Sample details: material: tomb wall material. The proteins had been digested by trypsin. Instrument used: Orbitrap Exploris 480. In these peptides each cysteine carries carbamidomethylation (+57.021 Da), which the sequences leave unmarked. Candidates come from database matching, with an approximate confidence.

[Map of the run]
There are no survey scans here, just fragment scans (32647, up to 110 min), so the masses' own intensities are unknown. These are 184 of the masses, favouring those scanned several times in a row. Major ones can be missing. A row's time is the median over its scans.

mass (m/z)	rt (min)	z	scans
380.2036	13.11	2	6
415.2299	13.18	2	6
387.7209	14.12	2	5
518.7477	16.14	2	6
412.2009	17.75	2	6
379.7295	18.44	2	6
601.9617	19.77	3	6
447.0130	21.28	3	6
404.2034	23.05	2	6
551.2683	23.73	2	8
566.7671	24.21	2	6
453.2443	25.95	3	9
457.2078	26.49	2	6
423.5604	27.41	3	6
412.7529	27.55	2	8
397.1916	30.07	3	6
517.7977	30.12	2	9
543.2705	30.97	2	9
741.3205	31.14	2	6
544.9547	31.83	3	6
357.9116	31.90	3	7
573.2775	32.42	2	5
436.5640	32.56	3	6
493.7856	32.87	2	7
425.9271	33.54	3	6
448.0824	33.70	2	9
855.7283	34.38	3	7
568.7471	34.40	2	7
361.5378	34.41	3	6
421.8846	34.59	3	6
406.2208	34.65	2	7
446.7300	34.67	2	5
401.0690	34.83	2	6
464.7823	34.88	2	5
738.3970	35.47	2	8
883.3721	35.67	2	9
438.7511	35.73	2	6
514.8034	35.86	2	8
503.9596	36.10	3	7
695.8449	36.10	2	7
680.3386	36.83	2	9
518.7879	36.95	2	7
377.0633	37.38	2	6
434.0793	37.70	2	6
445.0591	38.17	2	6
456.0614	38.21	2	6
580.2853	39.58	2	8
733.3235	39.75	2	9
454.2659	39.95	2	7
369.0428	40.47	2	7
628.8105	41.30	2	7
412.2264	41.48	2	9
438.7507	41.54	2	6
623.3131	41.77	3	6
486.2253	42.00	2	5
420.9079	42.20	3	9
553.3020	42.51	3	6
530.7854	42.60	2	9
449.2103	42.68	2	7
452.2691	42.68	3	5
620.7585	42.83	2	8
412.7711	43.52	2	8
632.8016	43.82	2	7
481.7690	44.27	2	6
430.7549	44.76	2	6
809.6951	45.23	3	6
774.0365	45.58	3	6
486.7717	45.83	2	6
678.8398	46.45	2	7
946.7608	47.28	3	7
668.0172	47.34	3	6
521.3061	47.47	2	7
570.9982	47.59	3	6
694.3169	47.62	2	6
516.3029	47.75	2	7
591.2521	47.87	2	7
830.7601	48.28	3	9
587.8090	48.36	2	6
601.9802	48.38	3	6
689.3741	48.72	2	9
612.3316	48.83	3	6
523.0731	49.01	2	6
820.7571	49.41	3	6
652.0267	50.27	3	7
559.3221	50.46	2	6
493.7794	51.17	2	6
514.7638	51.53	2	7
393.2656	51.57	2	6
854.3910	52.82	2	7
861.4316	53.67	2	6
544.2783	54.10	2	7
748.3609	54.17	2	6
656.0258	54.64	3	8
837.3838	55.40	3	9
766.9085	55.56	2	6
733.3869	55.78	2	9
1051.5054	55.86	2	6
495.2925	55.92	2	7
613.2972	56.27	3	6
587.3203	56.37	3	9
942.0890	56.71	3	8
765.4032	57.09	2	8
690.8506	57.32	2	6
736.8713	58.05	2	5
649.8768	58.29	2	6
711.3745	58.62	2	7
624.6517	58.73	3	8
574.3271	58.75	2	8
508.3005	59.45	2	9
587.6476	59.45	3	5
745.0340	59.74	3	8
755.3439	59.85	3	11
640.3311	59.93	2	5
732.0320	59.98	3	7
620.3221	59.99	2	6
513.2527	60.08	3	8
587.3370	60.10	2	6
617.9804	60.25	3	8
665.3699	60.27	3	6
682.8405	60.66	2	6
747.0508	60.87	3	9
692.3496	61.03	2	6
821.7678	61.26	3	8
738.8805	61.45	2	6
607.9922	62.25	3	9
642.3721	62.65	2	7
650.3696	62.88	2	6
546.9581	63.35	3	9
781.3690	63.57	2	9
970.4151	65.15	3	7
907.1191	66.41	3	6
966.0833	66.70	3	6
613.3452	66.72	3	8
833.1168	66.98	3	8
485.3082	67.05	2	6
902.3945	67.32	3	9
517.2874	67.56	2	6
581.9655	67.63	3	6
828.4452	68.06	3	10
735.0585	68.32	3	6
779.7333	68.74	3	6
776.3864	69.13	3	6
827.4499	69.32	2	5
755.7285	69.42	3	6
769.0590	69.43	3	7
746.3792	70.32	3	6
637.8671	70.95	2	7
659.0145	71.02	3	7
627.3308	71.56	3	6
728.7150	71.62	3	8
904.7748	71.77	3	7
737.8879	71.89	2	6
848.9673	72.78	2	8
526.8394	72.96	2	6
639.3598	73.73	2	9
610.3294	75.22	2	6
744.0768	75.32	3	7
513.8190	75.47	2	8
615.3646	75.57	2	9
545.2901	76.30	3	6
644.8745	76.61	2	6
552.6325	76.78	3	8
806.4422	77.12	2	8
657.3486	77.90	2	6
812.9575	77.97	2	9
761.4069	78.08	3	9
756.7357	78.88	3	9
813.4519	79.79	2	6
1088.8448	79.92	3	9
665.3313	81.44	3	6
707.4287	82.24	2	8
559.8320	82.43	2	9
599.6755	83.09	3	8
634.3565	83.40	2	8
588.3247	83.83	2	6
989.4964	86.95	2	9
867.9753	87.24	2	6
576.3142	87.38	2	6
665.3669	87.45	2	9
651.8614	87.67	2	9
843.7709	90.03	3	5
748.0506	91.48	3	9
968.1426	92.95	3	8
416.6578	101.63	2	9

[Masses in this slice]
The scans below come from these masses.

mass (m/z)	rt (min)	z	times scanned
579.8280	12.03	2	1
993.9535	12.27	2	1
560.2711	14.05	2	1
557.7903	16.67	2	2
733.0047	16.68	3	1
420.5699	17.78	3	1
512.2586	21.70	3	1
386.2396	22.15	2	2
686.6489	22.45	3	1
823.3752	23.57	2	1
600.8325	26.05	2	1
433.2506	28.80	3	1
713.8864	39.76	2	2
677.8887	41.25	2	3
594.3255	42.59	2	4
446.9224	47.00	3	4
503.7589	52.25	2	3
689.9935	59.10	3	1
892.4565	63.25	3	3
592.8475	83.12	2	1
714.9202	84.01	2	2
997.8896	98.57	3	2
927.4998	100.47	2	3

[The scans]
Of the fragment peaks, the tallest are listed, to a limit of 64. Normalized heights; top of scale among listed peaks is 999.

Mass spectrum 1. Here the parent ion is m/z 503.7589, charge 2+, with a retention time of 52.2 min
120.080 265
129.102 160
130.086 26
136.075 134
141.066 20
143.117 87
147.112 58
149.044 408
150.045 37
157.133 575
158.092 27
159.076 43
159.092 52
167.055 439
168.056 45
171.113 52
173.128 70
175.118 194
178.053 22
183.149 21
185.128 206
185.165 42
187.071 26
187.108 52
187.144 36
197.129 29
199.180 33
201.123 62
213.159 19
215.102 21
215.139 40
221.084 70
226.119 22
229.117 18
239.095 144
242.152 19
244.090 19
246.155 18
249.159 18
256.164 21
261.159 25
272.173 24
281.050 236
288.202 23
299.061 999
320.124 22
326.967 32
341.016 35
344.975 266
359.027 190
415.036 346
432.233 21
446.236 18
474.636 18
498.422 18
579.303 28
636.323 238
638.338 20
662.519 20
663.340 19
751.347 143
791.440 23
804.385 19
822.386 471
Best hit: AIADGFWAR, probability 0.99
Peak assignments: y1 (175.118); y2 (246.155); y3 (432.233); y4 (579.303); y5 (636.323); y6 (751.347); y7 (822.386); b2 (185.128); b3 (256.164); y1-NH3 (158.092); a2 (157.133); int(ADG) (244.090); int(DGF) (320.124); imm. F (120.080); imm. W (159.092)

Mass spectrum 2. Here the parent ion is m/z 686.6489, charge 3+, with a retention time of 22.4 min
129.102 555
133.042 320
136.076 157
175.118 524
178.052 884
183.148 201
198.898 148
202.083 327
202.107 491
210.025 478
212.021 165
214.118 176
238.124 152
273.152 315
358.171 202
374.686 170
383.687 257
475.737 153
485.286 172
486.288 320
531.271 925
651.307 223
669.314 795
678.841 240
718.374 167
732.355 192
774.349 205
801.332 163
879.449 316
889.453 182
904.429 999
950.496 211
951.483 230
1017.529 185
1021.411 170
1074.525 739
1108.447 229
Best hit: RPCGPTPLASSCNEPCVR, probability 0.90
Peak assignments: y1 (175.118); y4 (531.271); y6 (774.349); y8 (1021.411); y9 (1108.447); b6 (669.314); b7++ (383.687); b8 (879.449); b9 (950.496); b6-H2O (651.307); b7-H2O++ (374.686); imm. C(cam) (133.042)

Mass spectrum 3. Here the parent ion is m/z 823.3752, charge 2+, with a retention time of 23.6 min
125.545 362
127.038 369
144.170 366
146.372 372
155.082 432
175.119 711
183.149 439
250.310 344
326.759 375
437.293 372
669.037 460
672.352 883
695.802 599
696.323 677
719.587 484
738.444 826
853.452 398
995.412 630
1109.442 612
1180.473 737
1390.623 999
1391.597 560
Best hit: GPTPLANSCNEACVR, probability 0.90
Peak assignments: y1 (175.119); y8 (995.412); y9 (1109.442); y10 (1180.473); y12 (1390.623); y12++ (695.802); b2 (155.082)

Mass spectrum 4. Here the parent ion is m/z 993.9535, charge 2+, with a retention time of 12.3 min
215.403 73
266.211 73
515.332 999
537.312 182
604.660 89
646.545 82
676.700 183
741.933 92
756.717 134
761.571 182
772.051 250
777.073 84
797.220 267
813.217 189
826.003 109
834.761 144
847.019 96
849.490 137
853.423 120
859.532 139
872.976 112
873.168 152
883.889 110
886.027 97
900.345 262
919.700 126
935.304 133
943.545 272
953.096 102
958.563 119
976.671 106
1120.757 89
Best hit: none found

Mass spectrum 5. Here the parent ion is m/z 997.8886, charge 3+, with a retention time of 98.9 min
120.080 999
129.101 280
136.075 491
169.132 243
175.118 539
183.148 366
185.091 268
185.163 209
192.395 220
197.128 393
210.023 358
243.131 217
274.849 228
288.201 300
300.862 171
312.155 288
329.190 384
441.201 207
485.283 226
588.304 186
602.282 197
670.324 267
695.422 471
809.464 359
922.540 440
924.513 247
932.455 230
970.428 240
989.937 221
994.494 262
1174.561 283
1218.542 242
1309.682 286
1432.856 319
Best hit: ILPIEDMPFLSDGTPLDIVLNPLGVPGR isolated at M+3, probability 0.60; or something unlisted, probability 0.40
Peak assignments: y1 (175.118); y3 (329.190); y5 (485.283); y7 (695.422); y8 (809.464); y9 (922.540); imm. F (120.080)

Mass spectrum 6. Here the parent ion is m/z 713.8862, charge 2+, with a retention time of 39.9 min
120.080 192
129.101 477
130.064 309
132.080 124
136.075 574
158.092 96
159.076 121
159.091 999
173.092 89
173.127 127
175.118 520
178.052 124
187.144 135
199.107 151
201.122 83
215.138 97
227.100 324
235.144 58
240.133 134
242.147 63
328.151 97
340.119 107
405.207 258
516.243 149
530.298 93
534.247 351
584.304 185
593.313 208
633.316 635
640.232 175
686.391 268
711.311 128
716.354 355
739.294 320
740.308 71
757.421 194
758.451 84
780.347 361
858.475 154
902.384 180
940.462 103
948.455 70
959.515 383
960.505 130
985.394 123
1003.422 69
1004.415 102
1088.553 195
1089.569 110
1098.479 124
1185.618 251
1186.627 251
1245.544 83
Best hit: AGLPETTAGVQLNR, probability 0.99
Peak assignments: y1 (175.118); y4 (530.298); y6 (686.391); y7 (757.421); y8 (858.475); y9 (959.515); y10 (1088.553); y11 (1185.618); y11++ (593.313); b3 (242.147); y1-NH3 (158.092); y11-H2O++ (584.304); y11 iso1 (1186.627)

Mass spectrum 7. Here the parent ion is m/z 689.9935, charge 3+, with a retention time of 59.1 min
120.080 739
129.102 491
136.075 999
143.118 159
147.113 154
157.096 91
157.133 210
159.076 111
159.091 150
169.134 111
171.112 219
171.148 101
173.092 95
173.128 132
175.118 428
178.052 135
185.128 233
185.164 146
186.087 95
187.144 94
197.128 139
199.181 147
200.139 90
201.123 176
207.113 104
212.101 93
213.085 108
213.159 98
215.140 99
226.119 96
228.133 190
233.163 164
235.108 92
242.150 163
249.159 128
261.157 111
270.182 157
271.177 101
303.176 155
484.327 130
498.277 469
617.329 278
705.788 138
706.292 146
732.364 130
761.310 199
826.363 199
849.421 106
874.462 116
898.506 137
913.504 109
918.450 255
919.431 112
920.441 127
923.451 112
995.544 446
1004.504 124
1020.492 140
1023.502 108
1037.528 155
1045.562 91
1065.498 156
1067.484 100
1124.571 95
Best hit: VGLFLQDDDFGEDGEKGAR, probability 0.99
Peak assignments: y1 (175.118); y3 (303.176); y6 (617.329); y7 (732.364); y10 (1065.498); y13++ (705.788); y15++ (826.363); b2 (157.096); b3 (270.182); y14-NH3++ (761.310); a2 (129.102); imm. F (120.080); y13++ iso1 (706.292)

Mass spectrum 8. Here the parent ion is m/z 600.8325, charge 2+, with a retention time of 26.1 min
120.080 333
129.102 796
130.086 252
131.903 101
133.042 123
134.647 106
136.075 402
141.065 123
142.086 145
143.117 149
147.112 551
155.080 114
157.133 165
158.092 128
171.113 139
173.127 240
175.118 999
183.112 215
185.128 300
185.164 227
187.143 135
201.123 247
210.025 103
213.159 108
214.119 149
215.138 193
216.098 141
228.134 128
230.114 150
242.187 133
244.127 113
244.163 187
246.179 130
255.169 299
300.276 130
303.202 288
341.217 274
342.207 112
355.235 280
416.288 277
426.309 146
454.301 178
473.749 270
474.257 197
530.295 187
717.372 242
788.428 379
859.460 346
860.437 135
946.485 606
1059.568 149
Best hit: [Acetyl]-VLSAADKNNVK, probability 0.99
Peak assignments: y1 (147.112); y2 (246.179); y7 (788.428); y8 (859.460); y9 (946.485); y9++ (473.749); y10 (1059.568); y10++ (530.295); b1 (142.086); b2 (255.169); b3 (342.207); y1-H2O (129.102); y1-NH3 (130.086); int(SAA) (230.114)

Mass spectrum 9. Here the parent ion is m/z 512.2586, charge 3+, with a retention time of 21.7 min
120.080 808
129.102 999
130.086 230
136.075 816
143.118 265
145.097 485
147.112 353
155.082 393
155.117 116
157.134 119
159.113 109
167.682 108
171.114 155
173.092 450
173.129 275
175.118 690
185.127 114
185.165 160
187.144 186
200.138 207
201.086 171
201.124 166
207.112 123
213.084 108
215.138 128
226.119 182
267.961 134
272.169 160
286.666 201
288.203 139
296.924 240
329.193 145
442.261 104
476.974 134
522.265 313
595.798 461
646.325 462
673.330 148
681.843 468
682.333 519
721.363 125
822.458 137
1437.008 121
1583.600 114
Best hit: ATATFLENDRSPGR, probability 0.99
Peak assignments: y1 (175.118); y3 (329.193); y5++ (286.666); y9++ (522.265); y10++ (595.798); y11++ (646.325); y12++ (681.843); b2 (173.092); y12-NH3++ (673.330); b2-H2O (155.082); b3-H2O (226.119); a2 (145.097); imm. F (120.080)

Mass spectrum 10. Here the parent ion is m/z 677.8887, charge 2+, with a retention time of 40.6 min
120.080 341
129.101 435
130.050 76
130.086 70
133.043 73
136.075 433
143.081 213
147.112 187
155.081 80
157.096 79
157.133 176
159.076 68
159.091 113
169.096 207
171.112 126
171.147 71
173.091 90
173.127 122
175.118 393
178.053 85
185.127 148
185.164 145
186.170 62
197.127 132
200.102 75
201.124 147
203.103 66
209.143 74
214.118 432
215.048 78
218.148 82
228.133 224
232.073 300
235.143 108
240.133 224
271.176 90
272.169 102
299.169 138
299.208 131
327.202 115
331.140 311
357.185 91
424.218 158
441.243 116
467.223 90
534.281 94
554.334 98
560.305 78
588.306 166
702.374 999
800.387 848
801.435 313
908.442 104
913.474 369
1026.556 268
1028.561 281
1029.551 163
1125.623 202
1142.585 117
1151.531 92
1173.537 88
Best hit: AAALNIVPTGTGAAK, probability 0.99
Peak assignments: y1 (147.112); y2 (218.148); y8 (702.374); y9 (801.435); y11 (1028.561); b2 (143.081); b3 (214.118); b4 (327.202); b5 (441.243); y1-H2O (129.101); y1-NH3 (130.086); y2-NH3 (201.124); y3-H2O (271.176); b5-NH3 (424.218); a4 (299.208); int(GAA) (200.102); int(ALN) (299.169)

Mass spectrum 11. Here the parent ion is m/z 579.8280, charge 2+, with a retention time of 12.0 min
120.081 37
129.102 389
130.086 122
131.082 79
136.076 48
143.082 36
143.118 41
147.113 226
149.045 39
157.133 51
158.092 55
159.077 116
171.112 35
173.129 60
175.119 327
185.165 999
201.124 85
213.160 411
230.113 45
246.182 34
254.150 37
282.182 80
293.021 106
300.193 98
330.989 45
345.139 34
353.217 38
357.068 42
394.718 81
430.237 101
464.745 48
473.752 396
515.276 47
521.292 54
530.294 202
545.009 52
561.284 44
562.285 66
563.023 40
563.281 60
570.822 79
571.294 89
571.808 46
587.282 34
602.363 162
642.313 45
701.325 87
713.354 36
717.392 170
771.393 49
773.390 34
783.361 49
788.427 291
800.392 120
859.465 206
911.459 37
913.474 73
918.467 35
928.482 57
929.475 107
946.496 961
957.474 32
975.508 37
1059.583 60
Against scan 8, this peptide measures about 42.01 Da lighter. Shared peaks include scan 8's y1, y2, y7, y8, y9, y9++, y10 and y10++. Shifted by that mass: scan 8's b2 to 213.160, b3 to 300.193.
Best hit: VLSAADKNNVK, probability 0.99
Peak assignments: y1 (147.113); y2 (246.182); y5 (602.363); y6 (717.392); y7 (788.427); y7++ (394.718); y8 (859.465); y8++ (430.237); y9 (946.496); y9++ (473.752); y10 (1059.583); y10++ (530.294); b2 (213.160); b3 (300.193); b9 (913.474); y1-H2O (129.102); y1-NH3 (130.086); y9-H2O (928.482); y9-NH3 (929.475); y9-H2O++ (464.745); y10-H2O++ (521.292); b3-H2O (282.182); b4-H2O (353.217); a2 (185.165); p-H2O++ (570.822); int(SA-CO) (131.082); int(AA) (143.082); int(SA) (159.077); int(LS-CO) (173.129); int(LS) (201.124); int(SAA) (230.113); int(SAAD) (345.139)

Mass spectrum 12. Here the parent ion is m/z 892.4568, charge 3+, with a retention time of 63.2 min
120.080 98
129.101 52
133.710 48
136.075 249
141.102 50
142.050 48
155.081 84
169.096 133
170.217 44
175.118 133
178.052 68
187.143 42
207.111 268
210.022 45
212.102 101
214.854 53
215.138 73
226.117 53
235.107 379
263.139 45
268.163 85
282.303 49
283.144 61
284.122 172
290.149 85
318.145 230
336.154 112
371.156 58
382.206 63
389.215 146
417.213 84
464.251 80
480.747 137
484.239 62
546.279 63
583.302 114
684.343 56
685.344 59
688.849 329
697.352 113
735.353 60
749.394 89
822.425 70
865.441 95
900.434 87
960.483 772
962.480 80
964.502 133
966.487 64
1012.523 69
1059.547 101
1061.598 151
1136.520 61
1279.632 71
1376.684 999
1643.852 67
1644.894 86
Best hit: AYTPADSIVNPAVPGYVPNPAYKDR, probability 0.90
Peak assignments: y1 (175.118); y2 (290.149); y6 (749.394); y8 (960.483); y8++ (480.747); y9 (1059.547); y11 (1279.632); y12 (1376.684); y12++ (688.849); y15 (1643.852); y15++ (822.425); b2 (235.107); b3 (336.154); b3-H2O (318.145); b9-H2O (900.434); a2 (207.111); int(PA-CO) (141.102); int(PG) (155.081); int(PA) (169.096); int(NP) (212.102); int(YV) (263.139); int(PAV) (268.163); int(PAD) (284.122); int(PADS) (371.156); int(VNPA) (382.206); int(VPGY) (417.213); int(PADSI) (484.239); int(PADSIV) (583.302); imm. Y (136.075)

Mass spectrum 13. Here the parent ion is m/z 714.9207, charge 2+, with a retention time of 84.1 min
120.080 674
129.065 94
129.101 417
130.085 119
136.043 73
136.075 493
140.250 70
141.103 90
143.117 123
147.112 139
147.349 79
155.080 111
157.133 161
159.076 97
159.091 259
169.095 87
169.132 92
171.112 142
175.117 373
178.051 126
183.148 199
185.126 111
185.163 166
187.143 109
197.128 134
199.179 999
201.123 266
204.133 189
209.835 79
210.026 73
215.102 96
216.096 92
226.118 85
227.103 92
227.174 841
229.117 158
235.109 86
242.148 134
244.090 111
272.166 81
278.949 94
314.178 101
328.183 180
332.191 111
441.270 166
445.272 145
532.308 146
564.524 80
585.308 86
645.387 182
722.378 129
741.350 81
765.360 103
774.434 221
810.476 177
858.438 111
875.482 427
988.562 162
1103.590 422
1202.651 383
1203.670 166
Best hit: LLVDLTELSLQGK, probability 0.99
Peak assignments: y1 (147.112); y2 (204.133); y3 (332.191); y4 (445.272); y5 (532.308); y6 (645.387); y7 (774.434); y8 (875.482); y9 (988.562); y10 (1103.590); y11 (1202.651); b2 (227.174); b4 (441.270); y1-H2O (129.101); y1-NH3 (130.085); a2 (199.179); int(LS) (201.123); int(VD) (215.102); int(DL) (229.117); int(LQ) (242.148); int(LVD) (328.183)

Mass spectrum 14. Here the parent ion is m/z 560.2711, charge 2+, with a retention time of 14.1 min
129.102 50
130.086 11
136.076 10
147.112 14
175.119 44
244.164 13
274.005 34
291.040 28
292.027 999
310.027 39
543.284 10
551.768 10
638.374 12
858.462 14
Best hit: CTGYHNIVR, probability 0.90
Peak assignments: y1 (175.119); y5 (638.374); y7 (858.462); p-NH3++ (551.768); imm. Y (136.076)

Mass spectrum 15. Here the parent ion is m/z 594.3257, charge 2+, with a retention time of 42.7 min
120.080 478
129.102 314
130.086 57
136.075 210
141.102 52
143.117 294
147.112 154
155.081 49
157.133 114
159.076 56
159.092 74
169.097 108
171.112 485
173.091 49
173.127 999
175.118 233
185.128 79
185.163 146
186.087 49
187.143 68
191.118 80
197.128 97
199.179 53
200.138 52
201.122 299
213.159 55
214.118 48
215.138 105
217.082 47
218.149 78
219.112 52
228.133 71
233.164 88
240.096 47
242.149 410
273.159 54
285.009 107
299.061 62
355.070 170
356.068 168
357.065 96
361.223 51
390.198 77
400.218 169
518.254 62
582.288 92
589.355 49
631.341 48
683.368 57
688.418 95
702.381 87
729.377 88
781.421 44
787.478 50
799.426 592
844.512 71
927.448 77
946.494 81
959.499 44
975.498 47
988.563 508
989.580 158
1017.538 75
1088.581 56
Best hit: VAAFPALQGDAK, probability 0.99
Peak assignments: y1 (147.112); y2 (218.149); y4 (390.198); y5 (518.254); y6 (631.341); y7 (702.381); y8 (799.426); y8++ (400.218); y9 (946.494); y10 (1017.538); y11 (1088.581); b2 (171.112); b3 (242.149); y1-H2O (129.102); y1-NH3 (130.086); y2-H2O (200.138); y2-NH3 (201.122); b8-NH3 (781.421); a2 (143.117); int(PALQGD) (582.288); imm. F (120.080)

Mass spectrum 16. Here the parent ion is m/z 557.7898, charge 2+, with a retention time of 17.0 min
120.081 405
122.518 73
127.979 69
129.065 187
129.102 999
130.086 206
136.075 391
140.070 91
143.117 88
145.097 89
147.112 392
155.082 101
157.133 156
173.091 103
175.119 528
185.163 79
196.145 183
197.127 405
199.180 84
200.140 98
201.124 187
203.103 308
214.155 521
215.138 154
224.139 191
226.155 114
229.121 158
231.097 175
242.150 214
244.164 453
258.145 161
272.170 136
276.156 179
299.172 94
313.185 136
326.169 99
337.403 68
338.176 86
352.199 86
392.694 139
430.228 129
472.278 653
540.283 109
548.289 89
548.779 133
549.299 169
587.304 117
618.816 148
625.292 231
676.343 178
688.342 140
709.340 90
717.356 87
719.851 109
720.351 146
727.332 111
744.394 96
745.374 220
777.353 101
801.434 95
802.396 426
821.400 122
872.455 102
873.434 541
Best hit: QIAGGTDPVEK, probability 0.50; or QLAGGTDPVEK, probability 0.50
Peak assignments for the first candidate: y1 (147.112); y2 (276.156); y4 (472.278); y5 (587.304); y7 (745.374); y8 (802.396); y9 (873.434); b2 (242.150); b3 (313.185); y1-H2O (129.102); y1-NH3 (130.086); y2-H2O (258.145); y8-H2O++ (392.694); b2-H2O (224.139); b4-H2O (352.199); b7-H2O (625.292); a2 (214.155); p-H2O++ (548.779); int(IAGG) (299.172); int(PVE) (326.169)

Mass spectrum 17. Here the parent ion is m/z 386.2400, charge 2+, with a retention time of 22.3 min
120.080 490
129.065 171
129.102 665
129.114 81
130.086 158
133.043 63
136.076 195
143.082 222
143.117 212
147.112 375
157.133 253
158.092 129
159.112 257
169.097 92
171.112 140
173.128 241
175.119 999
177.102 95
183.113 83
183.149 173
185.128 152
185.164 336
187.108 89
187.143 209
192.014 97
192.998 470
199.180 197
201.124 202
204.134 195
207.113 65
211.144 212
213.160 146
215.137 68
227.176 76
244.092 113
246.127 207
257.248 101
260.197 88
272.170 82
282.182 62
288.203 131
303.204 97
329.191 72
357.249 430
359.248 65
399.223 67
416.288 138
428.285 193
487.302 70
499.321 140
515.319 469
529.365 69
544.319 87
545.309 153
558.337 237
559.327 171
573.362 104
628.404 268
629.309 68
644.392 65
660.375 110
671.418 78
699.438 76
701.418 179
Best hit: AAISAPLK isolated at M+1, probability 0.90
Peak assignments: y1 (147.112); y2 (260.197); y3 (357.249); y4 (428.285); y5 (515.319); y6 (628.404); y7 (699.438); b2 (143.082); y1-H2O (129.102); y1-NH3 (130.086)

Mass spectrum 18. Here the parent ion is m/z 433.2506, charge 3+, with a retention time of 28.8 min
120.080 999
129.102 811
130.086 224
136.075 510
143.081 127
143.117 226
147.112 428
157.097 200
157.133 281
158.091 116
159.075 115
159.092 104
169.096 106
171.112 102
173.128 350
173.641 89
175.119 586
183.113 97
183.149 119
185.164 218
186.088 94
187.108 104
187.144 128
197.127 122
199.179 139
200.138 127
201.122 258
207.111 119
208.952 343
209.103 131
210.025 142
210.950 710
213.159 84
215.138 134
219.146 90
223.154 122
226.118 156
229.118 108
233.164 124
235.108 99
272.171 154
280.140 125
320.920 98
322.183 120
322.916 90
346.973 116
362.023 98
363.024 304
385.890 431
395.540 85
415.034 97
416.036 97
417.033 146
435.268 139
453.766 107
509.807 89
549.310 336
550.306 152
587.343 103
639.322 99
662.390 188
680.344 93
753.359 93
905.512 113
Best hit: AAHIDKINLFR, probability 0.99
Peak assignments: y1 (175.119); y2 (322.183); y3 (435.268); y4 (549.310); y5 (662.390); y7 (905.512); y8++ (509.807); y9+++ (385.890); b2 (143.081); b3 (280.140); y1-NH3 (158.091); imm. F (120.080)

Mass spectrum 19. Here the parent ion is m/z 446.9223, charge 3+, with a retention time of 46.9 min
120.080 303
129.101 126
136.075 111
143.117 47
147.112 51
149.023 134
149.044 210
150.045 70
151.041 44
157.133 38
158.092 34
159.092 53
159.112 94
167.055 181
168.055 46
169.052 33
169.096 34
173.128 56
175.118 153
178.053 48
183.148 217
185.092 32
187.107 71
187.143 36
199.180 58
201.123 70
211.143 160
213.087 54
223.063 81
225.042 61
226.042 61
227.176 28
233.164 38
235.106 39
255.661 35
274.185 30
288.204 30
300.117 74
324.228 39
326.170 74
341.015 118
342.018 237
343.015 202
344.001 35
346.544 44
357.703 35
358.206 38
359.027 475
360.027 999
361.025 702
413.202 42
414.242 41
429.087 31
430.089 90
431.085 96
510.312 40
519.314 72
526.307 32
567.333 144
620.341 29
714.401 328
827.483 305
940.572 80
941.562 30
Best hit: VSDPIIFGHVVR, probability 0.99
Peak assignments: y1 (175.118); y2 (274.185); y4 (510.312); y4++ (255.661); y5 (567.333); y6 (714.401); y6++ (357.703); y7 (827.483); y7++ (414.242); y8 (940.572); y9++ (519.314); y9+++ (346.544); y11++ (620.341); b2 (187.107); y1-NH3 (158.092); b2-H2O (169.096); a2 (159.112); int(SDP) (300.117); int(PII) (324.228); int(DPI) (326.170); int(SDPI) (413.202); imm. F (120.080)

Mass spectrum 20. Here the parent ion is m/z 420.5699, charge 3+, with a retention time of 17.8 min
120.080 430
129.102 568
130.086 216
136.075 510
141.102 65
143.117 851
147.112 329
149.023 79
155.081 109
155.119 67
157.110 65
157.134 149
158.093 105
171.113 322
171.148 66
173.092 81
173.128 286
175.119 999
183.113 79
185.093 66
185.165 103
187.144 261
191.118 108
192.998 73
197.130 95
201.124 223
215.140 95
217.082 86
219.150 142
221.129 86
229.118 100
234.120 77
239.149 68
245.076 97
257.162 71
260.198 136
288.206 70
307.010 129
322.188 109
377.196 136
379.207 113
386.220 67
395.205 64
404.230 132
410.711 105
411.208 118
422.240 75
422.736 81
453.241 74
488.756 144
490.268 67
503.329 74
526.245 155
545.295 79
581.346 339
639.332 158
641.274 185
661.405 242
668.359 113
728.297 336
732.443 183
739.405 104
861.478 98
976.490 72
Best hit: AVLDEAGTTVKR, probability 0.99
Peak assignments: y1 (175.119); y4 (503.329); y6 (661.405); y7 (732.443); y8 (861.478); y9++ (488.756); y10++ (545.295); b2 (171.113); y1-H2O (157.110); y1-NH3 (158.093); y8-H2O++ (422.240); a2 (143.117)

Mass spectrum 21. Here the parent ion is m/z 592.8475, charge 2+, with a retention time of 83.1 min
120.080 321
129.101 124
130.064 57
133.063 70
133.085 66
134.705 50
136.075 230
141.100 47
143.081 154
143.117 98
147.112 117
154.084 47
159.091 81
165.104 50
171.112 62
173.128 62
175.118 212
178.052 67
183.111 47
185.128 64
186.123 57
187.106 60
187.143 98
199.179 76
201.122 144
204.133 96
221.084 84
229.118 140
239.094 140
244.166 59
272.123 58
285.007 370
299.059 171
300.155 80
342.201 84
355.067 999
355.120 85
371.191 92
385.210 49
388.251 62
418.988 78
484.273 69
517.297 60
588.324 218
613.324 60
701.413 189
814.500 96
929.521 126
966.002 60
Best hit: AALDLIAEAIGK, probability 0.99
Peak assignments: y1 (147.112); y2 (204.133); y4 (388.251); y5 (517.297); y6 (588.324); y7 (701.413); y8 (814.500); y9 (929.521); b2 (143.081); b4 (371.191); b5 (484.273); y1-H2O (129.101); y2-H2O (186.123); y2-NH3 (187.106); y7-H2O++ (342.201); int(AEA) (272.123); int(ALD) (300.155)

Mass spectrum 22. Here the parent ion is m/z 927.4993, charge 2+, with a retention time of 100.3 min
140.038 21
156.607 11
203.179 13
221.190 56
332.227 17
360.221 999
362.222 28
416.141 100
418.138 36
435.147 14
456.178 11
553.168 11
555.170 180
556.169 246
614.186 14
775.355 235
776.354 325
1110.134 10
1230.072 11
Best hit: VCRM[Oxidation]RGIPIFTFVNK, probability 0.35; or something unlisted, probability 0.65
Peak assignments: y3 (360.221); b6 (776.354)

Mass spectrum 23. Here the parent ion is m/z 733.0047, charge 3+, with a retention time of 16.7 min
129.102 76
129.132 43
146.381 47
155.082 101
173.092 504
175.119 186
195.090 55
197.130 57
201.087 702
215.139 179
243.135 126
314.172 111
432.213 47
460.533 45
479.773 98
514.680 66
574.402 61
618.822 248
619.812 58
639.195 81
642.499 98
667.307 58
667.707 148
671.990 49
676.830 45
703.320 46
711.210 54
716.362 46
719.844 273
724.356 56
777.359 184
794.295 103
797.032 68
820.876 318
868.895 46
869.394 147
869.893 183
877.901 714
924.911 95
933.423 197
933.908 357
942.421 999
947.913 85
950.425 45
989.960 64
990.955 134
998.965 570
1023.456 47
Best hit: AEIENSDSDYDREKLQER, probability 0.99
Peak assignments: y1 (175.119); y3 (432.213); y7++ (479.773); y9++ (618.822); y11++ (719.844); y12++ (777.359); y13++ (820.876); y14++ (877.901); y15++ (942.421); y16++ (998.965); b2 (201.087); b3 (314.172); y14-H2O++ (868.895); y14-NH3++ (869.394); y15-H2O++ (933.423); y15-NH3++ (933.908); y16-H2O++ (989.960); a2 (173.092); int(EI-CO) (215.139); int(EI) (243.135); y14-NH3++ iso1 (869.893)

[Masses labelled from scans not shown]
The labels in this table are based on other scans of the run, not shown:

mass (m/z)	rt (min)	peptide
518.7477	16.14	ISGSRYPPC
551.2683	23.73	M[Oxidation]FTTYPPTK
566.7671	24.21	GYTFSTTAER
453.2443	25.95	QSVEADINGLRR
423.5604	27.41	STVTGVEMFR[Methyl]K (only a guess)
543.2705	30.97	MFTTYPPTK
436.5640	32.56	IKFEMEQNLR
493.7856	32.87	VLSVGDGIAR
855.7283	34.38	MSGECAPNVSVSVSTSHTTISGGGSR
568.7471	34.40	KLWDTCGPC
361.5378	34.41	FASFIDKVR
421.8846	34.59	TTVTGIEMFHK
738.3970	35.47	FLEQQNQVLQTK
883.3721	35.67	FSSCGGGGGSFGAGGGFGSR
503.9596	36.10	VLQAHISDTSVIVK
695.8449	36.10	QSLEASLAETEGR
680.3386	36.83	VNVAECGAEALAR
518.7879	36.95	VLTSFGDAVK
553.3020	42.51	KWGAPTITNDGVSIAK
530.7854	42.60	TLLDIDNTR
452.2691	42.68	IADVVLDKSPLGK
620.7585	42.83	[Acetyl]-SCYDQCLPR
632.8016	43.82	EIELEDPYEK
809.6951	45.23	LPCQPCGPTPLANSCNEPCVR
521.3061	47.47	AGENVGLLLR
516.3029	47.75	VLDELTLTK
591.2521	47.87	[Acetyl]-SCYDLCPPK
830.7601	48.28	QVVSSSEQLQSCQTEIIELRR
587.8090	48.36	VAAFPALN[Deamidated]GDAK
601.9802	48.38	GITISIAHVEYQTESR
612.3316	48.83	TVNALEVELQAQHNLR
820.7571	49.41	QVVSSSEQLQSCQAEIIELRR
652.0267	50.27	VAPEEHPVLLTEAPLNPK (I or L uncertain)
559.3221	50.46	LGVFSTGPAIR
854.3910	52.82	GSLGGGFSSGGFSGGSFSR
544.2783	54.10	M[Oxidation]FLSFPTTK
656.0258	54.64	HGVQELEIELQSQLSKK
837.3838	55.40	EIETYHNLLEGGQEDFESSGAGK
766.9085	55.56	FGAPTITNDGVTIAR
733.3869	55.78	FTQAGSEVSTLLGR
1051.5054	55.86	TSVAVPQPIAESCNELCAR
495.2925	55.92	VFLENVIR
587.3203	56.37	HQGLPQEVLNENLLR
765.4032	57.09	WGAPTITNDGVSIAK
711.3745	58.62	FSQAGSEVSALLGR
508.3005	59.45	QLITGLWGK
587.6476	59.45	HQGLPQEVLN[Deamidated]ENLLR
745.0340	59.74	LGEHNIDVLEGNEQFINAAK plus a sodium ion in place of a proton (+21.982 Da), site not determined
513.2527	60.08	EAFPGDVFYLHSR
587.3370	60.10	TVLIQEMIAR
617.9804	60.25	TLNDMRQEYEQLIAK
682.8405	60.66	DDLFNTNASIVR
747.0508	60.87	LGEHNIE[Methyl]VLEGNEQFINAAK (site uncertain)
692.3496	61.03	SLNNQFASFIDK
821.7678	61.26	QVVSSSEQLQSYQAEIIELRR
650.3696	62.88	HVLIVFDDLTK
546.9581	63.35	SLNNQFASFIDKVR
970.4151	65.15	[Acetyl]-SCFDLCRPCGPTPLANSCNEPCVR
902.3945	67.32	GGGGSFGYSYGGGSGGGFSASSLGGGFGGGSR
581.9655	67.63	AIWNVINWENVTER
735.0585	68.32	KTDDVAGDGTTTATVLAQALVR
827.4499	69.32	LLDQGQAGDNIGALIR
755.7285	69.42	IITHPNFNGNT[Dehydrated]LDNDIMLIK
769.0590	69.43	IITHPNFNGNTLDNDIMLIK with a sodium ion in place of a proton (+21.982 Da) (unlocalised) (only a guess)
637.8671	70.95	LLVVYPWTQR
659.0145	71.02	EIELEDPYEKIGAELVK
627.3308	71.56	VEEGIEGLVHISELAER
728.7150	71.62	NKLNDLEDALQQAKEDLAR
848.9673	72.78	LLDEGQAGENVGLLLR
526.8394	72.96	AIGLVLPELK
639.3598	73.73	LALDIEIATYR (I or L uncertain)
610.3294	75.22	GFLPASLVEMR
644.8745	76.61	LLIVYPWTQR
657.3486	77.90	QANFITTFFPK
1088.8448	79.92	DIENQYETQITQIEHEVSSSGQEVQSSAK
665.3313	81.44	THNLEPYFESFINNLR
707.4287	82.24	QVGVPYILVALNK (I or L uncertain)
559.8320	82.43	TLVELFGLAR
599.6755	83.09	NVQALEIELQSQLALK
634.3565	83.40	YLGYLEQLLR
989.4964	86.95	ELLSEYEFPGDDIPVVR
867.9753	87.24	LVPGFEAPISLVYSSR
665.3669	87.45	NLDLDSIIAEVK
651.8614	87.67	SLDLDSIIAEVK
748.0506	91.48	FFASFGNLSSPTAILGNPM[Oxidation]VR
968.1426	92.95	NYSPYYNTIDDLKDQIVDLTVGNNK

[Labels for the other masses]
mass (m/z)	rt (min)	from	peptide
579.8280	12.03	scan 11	VLSAADKNNVK
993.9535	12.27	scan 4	unknown
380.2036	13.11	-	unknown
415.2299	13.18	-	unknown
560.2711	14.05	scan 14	CTGYHNIVR
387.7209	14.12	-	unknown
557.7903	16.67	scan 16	QIAGGTDPVEK (I or L uncertain)
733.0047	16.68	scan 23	AEIENSDSDYDREKLQER
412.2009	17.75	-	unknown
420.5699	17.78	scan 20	AVLDEAGTTVKR
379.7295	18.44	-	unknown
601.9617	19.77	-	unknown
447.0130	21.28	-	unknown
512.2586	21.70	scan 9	ATATFLENDRSPGR
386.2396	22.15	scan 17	AAISAPLK isolated at M+1
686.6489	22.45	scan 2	RPCGPTPLASSCNEPCVR
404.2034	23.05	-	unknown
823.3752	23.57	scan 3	GPTPLANSCNEACVR
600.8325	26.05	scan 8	[Acetyl]-VLSAADKNNVK
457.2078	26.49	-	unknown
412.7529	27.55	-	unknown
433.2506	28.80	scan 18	AAHIDKINLFR
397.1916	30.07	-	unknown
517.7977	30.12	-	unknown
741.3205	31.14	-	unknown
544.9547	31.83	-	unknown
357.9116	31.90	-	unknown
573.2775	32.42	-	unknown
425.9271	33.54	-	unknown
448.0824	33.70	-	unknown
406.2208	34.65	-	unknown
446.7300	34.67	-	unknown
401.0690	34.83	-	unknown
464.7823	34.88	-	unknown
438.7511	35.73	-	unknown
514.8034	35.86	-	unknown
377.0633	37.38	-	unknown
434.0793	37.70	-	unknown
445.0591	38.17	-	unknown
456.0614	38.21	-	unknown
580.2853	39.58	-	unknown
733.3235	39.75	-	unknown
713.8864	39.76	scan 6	AGLPETTAGVQLNR
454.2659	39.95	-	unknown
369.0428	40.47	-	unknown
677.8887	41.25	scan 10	AAALNIVPTGTGAAK
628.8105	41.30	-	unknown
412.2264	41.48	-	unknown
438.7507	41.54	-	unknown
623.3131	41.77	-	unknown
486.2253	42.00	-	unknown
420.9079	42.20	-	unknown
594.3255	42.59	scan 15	VAAFPALQGDAK
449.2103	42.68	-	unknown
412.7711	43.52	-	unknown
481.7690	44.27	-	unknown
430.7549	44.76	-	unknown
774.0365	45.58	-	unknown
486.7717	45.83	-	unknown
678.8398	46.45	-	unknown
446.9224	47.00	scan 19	VSDPIIFGHVVR
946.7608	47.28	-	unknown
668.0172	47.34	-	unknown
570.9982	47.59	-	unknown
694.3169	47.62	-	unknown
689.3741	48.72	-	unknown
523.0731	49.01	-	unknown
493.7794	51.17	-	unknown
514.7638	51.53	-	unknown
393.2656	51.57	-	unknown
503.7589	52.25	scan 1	AIADGFWAR
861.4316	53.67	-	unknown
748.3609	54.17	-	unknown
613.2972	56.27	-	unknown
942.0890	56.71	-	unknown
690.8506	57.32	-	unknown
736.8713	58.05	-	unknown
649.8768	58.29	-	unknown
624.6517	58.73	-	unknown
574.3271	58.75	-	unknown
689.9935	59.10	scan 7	VGLFLQDDDFGEDGEKGAR
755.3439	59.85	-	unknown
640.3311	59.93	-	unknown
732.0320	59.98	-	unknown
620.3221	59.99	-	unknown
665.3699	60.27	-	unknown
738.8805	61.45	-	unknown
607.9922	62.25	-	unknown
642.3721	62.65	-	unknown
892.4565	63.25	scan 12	AYTPADSIVNPAVPGYVPNPAYKDR
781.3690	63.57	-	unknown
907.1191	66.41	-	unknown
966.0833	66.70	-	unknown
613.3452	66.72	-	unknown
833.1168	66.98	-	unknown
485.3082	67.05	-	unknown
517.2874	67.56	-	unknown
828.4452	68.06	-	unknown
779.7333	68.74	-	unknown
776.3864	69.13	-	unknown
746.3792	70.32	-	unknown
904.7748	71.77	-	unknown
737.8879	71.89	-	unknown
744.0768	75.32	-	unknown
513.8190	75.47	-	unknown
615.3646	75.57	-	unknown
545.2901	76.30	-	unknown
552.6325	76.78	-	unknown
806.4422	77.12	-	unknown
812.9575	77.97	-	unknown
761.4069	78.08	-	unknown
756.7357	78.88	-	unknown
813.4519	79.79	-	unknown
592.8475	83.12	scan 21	AALDLIAEAIGK
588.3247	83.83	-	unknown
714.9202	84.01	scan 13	LLVDLTELSLQGK
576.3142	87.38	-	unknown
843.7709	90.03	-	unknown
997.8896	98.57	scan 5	ILPIEDMPFLSDGTPLDIVLNPLGVPGR isolated at M+3 (uncertain)
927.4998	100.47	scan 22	VCRM[Oxidation]RGIPIFTFVNK (only a guess)
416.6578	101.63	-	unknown